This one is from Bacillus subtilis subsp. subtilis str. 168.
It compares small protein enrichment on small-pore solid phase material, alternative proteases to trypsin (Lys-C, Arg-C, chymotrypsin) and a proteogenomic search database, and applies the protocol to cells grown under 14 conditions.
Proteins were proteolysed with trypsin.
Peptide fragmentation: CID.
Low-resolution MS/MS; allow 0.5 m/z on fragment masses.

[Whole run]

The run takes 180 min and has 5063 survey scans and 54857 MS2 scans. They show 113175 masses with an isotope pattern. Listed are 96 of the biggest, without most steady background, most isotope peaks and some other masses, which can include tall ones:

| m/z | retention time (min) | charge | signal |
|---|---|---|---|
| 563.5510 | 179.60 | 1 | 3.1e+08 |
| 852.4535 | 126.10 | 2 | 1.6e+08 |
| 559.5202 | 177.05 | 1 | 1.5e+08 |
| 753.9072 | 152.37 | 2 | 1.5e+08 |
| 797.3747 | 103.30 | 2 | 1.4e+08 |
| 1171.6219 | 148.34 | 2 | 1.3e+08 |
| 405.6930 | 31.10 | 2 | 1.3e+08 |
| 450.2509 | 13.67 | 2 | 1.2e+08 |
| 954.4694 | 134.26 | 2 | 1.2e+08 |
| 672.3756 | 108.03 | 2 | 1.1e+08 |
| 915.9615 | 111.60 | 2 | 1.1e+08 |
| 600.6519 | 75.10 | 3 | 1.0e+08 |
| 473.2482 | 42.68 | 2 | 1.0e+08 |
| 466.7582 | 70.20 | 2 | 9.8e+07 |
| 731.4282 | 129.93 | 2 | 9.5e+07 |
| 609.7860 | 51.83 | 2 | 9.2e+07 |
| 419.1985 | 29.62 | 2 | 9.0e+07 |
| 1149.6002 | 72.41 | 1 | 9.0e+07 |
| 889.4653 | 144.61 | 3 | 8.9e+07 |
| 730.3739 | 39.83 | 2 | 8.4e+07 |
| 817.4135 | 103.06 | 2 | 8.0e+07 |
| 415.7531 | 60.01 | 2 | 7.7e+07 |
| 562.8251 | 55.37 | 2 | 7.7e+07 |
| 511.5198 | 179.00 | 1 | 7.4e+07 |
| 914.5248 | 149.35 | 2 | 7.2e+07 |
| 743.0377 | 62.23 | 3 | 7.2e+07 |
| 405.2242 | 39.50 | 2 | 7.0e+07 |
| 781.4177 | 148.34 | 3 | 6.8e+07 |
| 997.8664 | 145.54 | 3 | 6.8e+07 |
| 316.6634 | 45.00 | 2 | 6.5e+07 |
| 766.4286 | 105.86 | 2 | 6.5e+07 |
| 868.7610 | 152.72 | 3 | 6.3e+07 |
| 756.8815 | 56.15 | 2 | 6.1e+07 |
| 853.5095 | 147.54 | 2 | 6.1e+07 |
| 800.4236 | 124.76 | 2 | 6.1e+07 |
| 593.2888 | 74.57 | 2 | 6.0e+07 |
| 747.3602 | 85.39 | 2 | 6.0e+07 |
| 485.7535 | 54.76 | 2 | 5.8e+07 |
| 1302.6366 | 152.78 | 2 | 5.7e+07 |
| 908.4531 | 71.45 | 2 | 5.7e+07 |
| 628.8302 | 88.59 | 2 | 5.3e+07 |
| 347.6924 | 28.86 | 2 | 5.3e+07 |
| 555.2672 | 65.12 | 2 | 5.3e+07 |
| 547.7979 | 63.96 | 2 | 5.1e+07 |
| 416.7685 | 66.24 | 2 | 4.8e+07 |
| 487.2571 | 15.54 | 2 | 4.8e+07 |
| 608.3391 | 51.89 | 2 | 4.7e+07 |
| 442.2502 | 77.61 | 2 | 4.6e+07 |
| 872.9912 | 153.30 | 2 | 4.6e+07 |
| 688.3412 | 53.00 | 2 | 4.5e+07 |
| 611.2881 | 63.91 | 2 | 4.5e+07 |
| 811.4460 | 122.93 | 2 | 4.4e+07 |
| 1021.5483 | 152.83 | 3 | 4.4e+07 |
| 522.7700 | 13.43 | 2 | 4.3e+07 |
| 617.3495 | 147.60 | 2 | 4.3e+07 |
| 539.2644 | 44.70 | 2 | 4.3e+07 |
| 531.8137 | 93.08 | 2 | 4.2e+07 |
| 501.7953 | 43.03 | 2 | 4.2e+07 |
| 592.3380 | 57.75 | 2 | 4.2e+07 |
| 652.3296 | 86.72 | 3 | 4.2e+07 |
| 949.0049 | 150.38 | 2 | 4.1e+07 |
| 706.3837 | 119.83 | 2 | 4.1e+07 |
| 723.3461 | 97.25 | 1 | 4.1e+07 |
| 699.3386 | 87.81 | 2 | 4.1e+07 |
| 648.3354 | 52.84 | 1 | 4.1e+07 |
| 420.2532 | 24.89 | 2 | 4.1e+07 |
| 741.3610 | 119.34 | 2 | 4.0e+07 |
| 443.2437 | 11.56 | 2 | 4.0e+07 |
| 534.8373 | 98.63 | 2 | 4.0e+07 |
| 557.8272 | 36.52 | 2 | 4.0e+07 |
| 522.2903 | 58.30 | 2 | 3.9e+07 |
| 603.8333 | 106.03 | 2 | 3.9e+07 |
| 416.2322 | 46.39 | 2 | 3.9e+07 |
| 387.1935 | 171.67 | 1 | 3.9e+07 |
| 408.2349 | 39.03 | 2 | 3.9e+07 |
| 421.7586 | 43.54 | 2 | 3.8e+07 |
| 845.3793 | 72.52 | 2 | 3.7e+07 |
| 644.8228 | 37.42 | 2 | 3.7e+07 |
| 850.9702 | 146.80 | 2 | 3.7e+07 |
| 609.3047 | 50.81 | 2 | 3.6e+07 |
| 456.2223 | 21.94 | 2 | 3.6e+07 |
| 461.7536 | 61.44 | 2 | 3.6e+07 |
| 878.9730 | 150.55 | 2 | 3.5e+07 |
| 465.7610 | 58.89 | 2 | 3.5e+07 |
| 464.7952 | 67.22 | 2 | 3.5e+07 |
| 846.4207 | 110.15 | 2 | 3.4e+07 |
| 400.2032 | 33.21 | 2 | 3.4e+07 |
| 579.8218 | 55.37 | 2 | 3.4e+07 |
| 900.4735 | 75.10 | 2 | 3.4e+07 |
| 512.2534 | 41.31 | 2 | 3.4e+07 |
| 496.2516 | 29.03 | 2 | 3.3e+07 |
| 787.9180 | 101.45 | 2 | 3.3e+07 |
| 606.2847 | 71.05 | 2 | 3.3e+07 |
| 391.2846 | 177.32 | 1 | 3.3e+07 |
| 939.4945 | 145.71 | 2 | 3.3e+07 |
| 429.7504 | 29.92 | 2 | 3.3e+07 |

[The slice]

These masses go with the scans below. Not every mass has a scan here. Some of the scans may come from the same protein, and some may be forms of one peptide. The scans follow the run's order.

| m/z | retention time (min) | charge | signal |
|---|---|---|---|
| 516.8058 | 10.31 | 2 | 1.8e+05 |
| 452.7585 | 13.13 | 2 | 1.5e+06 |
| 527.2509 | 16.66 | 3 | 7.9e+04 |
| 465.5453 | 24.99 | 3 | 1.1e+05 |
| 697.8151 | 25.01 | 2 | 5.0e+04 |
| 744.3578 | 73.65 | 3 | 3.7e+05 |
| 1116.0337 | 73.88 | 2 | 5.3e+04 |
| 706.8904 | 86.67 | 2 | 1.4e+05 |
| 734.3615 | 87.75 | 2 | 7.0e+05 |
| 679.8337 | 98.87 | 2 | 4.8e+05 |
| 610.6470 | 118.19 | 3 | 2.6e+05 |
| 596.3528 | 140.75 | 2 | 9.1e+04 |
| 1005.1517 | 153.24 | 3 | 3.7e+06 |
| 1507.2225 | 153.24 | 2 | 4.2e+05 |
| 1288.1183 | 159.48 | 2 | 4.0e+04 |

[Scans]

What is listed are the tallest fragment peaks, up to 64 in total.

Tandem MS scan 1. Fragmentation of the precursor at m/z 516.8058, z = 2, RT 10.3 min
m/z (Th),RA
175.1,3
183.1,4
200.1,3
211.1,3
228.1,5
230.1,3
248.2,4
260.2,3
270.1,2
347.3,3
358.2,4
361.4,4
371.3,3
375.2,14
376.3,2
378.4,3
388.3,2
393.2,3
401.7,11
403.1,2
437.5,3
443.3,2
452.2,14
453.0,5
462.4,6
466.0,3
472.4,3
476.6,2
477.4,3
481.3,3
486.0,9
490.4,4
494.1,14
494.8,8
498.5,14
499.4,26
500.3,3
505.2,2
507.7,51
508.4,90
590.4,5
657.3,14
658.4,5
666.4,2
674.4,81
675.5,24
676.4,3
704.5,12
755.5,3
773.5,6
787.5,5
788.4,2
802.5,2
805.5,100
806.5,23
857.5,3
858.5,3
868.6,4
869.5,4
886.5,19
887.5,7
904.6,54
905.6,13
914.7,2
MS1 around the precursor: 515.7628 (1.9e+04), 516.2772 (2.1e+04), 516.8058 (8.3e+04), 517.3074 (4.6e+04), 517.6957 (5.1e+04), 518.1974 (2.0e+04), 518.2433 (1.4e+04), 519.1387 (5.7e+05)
Peak identities: 260.2: y2, 361.4: y3, 462.4: y4, 590.4: y5, 704.5: y6, 805.5: y7, 904.6: y8, 443.3: b4, 773.5: b7, 886.5: b8, 787.5: y7-H2O, 211.1: b2-NH3, 755.5: b7-H2O, 868.6: b8-H2O, 869.5: b8-NH3, 200.1: a2, 507.7: precursor-H2O 2+, 806.5: y7 isotope, 905.6: y8 isotope
Match: KVTNQTTLK
Conf.: secure, 99%

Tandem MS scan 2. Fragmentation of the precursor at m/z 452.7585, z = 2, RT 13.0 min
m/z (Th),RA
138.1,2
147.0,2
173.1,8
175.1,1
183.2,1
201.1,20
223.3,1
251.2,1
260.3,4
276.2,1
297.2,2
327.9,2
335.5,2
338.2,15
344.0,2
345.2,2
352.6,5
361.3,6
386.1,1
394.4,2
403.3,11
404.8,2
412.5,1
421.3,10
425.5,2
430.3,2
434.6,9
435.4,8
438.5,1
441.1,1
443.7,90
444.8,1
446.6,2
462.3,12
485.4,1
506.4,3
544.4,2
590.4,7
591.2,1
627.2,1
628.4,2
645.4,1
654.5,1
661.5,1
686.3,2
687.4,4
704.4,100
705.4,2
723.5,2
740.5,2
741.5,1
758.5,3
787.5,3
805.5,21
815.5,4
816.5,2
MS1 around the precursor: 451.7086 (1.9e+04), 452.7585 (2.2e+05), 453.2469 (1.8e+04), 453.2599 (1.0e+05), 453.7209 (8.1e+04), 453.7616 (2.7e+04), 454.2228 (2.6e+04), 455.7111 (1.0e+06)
Compared with scan 1, the neutral mass is about 128.09 Da lighter. Shared peaks include scan 1's y2, y3, y4, y5, y6 and y7. Moved by the same mass: scan 1's b8 to 758.5 (b7 here).
Peak identities: 147.0: y1, 260.3: y2, 361.3: y3, 462.3: y4, 590.4: y5, 704.4: y6, 352.6: y6 2+, 805.5: y7, 403.3: y7 2+, 201.1: b2, 758.5: b7, 687.4: y6-NH3, 787.5: y7-H2O, 740.5: b7-H2O, 173.1: a2, 443.7: precursor-H2O 2+, 591.2: y5 isotope, 705.4: y6 isotope, 741.5: b7-H2O isotope
Match: VTNQTTLK
Conf.: secure, 99%

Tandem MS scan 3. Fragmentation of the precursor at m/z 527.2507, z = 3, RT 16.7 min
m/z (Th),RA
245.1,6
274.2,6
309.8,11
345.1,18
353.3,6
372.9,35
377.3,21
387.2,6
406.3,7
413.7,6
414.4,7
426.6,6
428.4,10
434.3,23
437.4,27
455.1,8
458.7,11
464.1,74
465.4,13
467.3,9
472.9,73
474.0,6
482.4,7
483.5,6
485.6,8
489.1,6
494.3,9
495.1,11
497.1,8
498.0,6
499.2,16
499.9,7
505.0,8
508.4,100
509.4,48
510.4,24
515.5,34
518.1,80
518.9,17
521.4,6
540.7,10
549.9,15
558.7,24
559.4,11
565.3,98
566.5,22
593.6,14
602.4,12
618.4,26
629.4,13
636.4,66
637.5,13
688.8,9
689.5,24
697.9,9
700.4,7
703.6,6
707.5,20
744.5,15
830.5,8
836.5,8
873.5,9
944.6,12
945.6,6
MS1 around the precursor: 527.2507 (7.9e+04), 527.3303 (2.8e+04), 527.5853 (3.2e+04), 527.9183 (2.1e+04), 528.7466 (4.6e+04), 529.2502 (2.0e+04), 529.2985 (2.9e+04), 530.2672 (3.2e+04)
Peak identities: 377.3: y3, 565.3: y5, 636.4: y6, 707.5: y7, 836.5: y8, 697.9: y13 2+, 629.4: b6, 744.5: b7, 372.9: b7 2+, 873.5: b8, 437.4: b8 2+, 944.6: b9, 472.9: b9 2+, 508.4: b10 2+, 602.4: b12 2+, 703.6: b14 2+, 618.4: y6-H2O, 467.3: y9-H2O 2+, 428.4: b8-H2O 2+, 549.9: b11-H2O 2+, 593.6: b12-H2O 2+, 464.1: y4 or b9-H2O 2+, 521.4: precursor-H2O 3+, 566.5: y5 isotope, 637.5: y6 isotope, 945.6: b9 isotope
Match: GKKDEADEAATSAMR
Conf.: secure, 99%

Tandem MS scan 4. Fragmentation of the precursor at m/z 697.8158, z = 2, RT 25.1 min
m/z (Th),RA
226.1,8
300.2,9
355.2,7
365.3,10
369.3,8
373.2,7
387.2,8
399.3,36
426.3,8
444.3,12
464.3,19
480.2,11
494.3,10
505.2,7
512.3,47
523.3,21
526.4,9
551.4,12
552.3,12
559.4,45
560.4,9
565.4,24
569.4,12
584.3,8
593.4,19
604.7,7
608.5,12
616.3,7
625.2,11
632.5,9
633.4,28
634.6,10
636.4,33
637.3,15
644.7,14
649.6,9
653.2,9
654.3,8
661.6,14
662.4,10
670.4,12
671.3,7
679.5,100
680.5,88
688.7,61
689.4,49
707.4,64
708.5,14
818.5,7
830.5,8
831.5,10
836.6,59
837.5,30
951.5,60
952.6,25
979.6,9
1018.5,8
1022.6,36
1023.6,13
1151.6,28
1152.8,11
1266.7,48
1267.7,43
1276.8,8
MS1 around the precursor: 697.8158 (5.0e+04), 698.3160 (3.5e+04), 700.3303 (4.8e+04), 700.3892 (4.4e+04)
Against scan 3, this peptide measures about 185.11 Da lighter. Recurring here: that scan's y5, y6, y7 and y8. Shifted by that mass: that scan's b6 to 444.3 (b4 here), b7 to 559.4 (b5 here).
Peak identities: 464.3: y4, 565.4: y5, 636.4: y6, 707.4: y7, 836.6: y8, 951.5: y9, 1022.6: y10, 1151.6: y11, 1266.7: y12, 373.2: b3, 444.3: b4, 559.4: b5, 830.5: b8, 1018.5: b10, 818.5: y8-H2O, 226.1: b2-H2O, 355.2: b3-H2O, 426.3: b4-H2O, 670.4: b6-H2O, 688.7: precursor-H2O 2+, 560.4: b5 isotope, 637.3: y6 isotope, 708.5: y7 isotope, 837.5: y8 isotope, 952.6: y9 isotope, 1023.6: y10 isotope, 1267.7: y12 isotope
Match: KDEADEAATSAMR
Conf.: secure, 99%

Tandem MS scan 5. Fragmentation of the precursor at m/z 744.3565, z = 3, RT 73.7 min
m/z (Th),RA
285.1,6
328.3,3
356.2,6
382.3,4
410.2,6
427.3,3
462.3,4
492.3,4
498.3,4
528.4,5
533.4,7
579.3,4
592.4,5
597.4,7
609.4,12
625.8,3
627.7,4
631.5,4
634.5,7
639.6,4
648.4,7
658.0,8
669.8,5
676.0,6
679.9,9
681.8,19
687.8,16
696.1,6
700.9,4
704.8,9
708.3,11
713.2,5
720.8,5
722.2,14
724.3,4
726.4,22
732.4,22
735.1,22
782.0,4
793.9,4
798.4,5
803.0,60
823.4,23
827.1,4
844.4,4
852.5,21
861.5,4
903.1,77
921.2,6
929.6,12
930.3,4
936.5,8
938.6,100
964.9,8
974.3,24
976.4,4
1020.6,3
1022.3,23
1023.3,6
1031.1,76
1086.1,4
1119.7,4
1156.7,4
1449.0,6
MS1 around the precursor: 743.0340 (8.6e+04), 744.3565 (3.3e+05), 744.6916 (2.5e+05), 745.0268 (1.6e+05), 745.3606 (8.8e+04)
Peak identities: 492.3: y4, 579.3: y5, 708.3: y6, 823.4: y7, 936.5: y8, 1156.7: y10, 803.0: y14 2+, 852.5: y15 2+, 903.1: y16 2+, 938.6: y17 2+, 974.3: y18 2+, 1031.1: y19 2+, 687.8: y19 3+, 285.1: b3, 356.2: b4, 427.3: b5, 528.4: b6, 724.3: b8, 861.5: b9, 648.4: b13 2+, 704.8: b14 2+, 827.1: b16 2+, 921.2: b18 2+, 929.6: y17-H2O 2+, 1022.3: y19-H2O 2+, 410.2: b5-NH3, 609.4: b7-H2O
Match: AVNAATVPHVDGYIDESTESR
Conf.: secure, 99%

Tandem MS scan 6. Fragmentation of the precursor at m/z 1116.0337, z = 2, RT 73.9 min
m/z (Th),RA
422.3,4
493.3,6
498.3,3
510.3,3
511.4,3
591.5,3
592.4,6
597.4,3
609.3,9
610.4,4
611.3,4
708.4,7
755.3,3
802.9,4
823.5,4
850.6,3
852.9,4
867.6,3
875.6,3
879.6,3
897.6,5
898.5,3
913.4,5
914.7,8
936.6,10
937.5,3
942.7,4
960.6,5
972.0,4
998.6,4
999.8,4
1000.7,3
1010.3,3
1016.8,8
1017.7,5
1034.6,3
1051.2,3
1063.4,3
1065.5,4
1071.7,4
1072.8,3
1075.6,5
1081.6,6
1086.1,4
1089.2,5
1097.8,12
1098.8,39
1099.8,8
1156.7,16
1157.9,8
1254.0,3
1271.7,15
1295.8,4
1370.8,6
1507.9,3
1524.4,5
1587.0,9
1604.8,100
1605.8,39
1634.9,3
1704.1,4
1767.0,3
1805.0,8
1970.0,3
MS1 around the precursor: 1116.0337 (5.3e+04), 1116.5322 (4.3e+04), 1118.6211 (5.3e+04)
The same neutral mass as scan 5, in a different charge state and at about the same time. Shared peaks include that scan's y6, y7, y8, y10 and y14 2+.
Peak identities: 708.4: y6, 823.5: y7, 936.6: y8, 1156.7: y10, 1271.7: y11, 1370.8: y12, 1507.9: y13, 1604.8: y14, 802.9: y14 2+, 1805.0: y16, 960.6: b10, 1075.6: b11, 1295.8: b13, 1970.0: b19, 1081.6: y9-H2O, 609.3: b7-H2O, 942.7: b10-H2O, 1634.9: b16-H2O, 937.5: y8 isotope, 1605.8: y14 isotope
Match: AVNAATVPHVDGYIDESTESR
Conf.: secure, 99%

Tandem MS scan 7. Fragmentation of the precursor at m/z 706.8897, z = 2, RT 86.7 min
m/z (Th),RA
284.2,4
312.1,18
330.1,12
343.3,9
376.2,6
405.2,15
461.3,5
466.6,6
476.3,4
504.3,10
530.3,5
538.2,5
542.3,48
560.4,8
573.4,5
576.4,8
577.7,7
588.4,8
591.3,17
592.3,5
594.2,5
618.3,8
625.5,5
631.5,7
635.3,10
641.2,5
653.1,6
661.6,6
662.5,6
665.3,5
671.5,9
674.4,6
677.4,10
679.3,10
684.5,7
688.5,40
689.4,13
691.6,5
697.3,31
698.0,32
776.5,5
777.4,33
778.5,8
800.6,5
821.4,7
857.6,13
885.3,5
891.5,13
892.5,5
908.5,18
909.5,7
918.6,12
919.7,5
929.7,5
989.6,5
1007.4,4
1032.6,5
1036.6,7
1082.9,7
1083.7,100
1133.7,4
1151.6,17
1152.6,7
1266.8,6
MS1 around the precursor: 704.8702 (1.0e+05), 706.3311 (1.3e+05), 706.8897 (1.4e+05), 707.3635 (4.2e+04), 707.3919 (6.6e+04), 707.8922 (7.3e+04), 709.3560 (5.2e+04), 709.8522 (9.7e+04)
Peak identities: 588.4: y6, 800.6: y8, 857.6: y9, 1083.7: y11, 542.3: y11 2+, 635.3: y14 2+, 330.1: b5, 1266.8: b15, 312.1: b5-H2O, 538.2: b7-H2O, 698.0: precursor-H2O 2+
Match: GSGGAPEGVLSAVALK
Conf.: secure, 99%

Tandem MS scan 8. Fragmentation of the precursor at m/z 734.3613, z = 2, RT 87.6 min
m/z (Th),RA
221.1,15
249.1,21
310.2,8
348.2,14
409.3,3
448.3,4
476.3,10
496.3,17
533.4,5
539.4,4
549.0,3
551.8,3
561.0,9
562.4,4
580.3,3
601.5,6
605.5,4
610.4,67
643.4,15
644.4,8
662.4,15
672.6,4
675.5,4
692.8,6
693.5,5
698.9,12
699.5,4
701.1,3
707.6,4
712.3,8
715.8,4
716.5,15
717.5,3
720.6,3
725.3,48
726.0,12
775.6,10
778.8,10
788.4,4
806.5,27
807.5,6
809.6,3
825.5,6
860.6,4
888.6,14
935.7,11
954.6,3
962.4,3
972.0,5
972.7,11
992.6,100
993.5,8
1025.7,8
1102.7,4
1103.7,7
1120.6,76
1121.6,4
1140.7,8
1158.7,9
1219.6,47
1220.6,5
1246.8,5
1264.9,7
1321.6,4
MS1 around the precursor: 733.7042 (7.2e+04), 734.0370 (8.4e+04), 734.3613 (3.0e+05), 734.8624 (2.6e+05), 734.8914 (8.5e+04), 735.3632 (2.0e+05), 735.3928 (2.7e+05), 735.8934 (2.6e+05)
Peak identities: 310.2: y2, 409.3: y3, 496.3: y4, 643.4: y5, 806.5: y6, 935.7: y7, 992.6: y8, 1120.6: y9, 561.0: y9 2+, 1219.6: y10, 610.4: y10 2+, 249.1: b2, 348.2: b3, 476.3: b4, 533.4: b5, 662.4: b6, 825.5: b7, 1158.7: b10, 1321.6: b11, 788.4: y6-H2O, 1102.7: y9-H2O, 954.6: b8-H2O, 1140.7: b10-H2O, 221.1: a2, 448.3: a4, 725.3: precursor-H2O 2+, 993.5: y8 isotope, 1121.6: y9 isotope, 1220.6: y10 isotope
Match: TFVQGEYFSVYK
Conf.: secure, 99%

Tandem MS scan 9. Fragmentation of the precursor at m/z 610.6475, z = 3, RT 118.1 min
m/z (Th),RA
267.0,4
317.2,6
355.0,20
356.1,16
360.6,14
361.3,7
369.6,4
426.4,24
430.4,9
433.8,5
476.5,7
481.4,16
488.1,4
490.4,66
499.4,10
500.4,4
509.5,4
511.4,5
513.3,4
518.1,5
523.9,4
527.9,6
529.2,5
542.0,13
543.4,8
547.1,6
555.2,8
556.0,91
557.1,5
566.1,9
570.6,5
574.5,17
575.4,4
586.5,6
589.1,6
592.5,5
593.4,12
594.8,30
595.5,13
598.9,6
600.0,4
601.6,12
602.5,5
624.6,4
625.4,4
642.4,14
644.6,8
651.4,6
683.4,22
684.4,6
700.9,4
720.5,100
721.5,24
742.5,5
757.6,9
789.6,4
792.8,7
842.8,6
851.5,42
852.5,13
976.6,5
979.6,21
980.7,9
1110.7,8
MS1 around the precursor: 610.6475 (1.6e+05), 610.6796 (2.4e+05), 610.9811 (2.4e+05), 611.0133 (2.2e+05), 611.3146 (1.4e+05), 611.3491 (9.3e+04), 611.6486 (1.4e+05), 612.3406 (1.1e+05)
Peak identities: 361.3: y3, 720.5: y6, 574.5: y10 2+, 683.4: b6, 1110.7: b10, 556.0: b10 2+, 595.5: b11-H2O 2+, 426.4: b8 2+ or y7 2+, 481.4: b9-H2O 2+ or y8-H2O 2+, 490.4: y8 2+ or b9 2+, 851.5: y7 or b8, 979.6: y8 or b9, 684.4: b6 isotope, 721.5: y6 isotope
Match: GDHFILPAQMPDFTIK
Conf.: probable, 90%

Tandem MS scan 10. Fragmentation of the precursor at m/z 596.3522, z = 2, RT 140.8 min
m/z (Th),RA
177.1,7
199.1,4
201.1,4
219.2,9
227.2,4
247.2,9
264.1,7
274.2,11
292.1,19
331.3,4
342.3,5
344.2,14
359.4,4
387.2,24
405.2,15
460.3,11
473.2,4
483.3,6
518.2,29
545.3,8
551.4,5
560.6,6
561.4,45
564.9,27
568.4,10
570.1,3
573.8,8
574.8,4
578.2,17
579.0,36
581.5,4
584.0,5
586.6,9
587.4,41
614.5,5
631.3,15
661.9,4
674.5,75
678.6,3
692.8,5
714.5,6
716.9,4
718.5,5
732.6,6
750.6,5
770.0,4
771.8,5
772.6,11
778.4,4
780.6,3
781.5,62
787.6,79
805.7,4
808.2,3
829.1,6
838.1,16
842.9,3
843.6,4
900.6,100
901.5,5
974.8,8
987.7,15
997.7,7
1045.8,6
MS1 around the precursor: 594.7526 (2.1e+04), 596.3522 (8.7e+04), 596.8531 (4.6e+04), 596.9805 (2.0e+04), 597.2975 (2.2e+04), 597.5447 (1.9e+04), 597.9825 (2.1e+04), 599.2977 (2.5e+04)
Peak identities: 331.3: y3, 460.3: y4, 561.4: y5, 674.5: y6, 787.6: y7, 900.6: y8, 987.7: y9, 292.1: b2, 405.2: b3, 518.2: b4, 631.3: b5, 732.6: b6, 1045.8: b9, 274.2: b2-H2O, 387.2: b3-H2O, 714.5: b6-H2O, 843.6: b7-H2O, 177.1: a1, 264.1: a2, 587.4: precursor-H2O 2+, 901.5: y8 isotope
Match: [Carbamidomethyl]-FSLLLTEIAK
Conf.: favoured, 80%

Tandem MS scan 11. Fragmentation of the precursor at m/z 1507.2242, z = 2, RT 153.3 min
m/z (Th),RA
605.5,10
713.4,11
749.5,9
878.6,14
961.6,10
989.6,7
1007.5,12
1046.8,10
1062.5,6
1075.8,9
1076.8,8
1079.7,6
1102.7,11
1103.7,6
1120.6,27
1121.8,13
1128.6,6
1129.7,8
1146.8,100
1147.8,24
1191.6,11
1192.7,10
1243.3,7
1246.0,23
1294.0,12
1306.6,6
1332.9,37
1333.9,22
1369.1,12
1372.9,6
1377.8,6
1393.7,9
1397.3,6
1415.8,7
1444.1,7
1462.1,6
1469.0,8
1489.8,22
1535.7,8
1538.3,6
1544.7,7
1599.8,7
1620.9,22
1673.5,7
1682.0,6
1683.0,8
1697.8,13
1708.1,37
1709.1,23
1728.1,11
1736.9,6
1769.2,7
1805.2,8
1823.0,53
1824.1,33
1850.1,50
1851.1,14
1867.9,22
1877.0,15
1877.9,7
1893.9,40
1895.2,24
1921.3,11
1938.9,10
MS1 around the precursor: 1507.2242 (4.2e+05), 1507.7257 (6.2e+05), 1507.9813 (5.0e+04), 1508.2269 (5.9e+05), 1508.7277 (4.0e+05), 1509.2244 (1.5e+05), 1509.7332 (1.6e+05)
Peak identities: 605.5: y5, 961.6: y8, 1075.8: y9, 1146.8: y10, 1246.0: y11, 1332.9: y12, 1620.9: y14, 1708.1: y15, 1823.0: y16, 1893.9: y17, 749.5: b6, 878.6: b7, 1007.5: b8, 1120.6: b9, 1191.6: b10, 1393.7: b12, 1682.0: b14, 1867.9: b16, 1938.9: b17, 1129.7: y10-NH3, 1877.0: y17-NH3, 989.6: b8-H2O, 1102.7: b9-H2O, 1535.7: b13-H2O, 1121.8: b9 isotope, 1147.8: y10 isotope, 1192.7: b10 isotope, 1333.9: y12 isotope, 1683.0: b14 isotope, 1709.1: y15 isotope, 1824.1: y16 isotope, 1877.9: y17-NH3 isotope
Match: EIYETLEEIADSC[Carbamidomethyl]QSVANNLETIIMK
Conf.: secure, 99%

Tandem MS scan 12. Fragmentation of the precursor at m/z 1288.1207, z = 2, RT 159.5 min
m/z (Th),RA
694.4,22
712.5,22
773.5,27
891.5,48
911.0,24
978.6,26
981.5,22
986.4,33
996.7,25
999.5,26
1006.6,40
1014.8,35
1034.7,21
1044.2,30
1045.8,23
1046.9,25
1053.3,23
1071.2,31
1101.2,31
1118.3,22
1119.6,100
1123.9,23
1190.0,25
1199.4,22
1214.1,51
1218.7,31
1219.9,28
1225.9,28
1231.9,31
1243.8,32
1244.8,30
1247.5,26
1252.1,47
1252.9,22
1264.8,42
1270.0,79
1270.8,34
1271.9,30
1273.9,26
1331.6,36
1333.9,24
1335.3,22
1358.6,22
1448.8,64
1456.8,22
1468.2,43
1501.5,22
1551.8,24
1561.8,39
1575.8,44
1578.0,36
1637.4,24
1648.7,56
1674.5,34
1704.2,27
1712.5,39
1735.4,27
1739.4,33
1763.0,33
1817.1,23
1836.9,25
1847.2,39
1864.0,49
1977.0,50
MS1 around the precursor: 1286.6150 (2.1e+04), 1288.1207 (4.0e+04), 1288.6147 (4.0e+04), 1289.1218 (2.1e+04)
Peak identities: 891.5: y8, 1006.6: y9, 1119.6: y10, 1218.7: y11, 1333.9: y12, 1448.8: y13, 1561.8: y14, 1648.7: y15, 1763.0: y16, 1864.0: y17, 1977.0: y18, 1053.3: y19 2+, 712.5: b6, 1014.8: b9, 1456.8: b13, 694.4: b6-H2O, 996.7: b9-H2O, 1219.9: y11 isotope
Match: EDILQLTNSLDDVLDGIEHFSAM
Conf.: secure, 99%

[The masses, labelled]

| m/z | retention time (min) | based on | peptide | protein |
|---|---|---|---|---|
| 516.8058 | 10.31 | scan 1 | KVTNQTTLK | ykaA |
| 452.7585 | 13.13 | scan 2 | VTNQTTLK | ykaA |
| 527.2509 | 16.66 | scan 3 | GKKDEADEAATSAMR | glpX |
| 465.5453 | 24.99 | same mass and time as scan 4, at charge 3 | KDEADEAATSAMR | glpX |
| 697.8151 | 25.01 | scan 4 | KDEADEAATSAMR | glpX |
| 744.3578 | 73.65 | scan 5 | AVNAATVPHVDGYIDESTESR | yvyI |
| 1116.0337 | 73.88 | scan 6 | AVNAATVPHVDGYIDESTESR | yvyI |
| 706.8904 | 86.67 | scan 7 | GSGGAPEGVLSAVALK | glpX |
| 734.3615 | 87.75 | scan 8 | TFVQGEYFSVYK | yvyI |
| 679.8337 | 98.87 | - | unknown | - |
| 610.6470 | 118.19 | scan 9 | GDHFILPAQMPDFTIK | yvyI |
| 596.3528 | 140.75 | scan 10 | [Carbamidomethyl]-FSLLLTEIAK (uncertain) | ykaA, if the peptide is right |
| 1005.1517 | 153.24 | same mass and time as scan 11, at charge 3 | EIYETLEEIADSC[Carbamidomethyl]QSVANNLETIIMK | ykaA |
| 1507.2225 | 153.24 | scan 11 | EIYETLEEIADSC[Carbamidomethyl]QSVANNLETIIMK | ykaA |
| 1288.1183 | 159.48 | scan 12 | EDILQLTNSLDDVLDGIEHFSAM | ykaA |

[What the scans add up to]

- Scans 1, 2, 11 and 12: 4 peptides of UPF0111 protein YkaA (ykaA, O34454). These scans cover residues 31-39, 74-96 and 178-203 of its 205 residues. Scan 10 may belong here too.
- Scans 3, 4 and 7: 3 peptides of Fructose-1,6-bisphosphatase class 2 (glpX, Q03224). These scans cover residues 27-41 and 207-222 of its 321 residues.
- Scans 5, 6, 8 and 9: 3 peptides of Putative mannose-6-phosphate isomerase YvyI (yvyI, P39841). These scans cover residues 214-234, 241-252 and 291-306 of its 316 residues.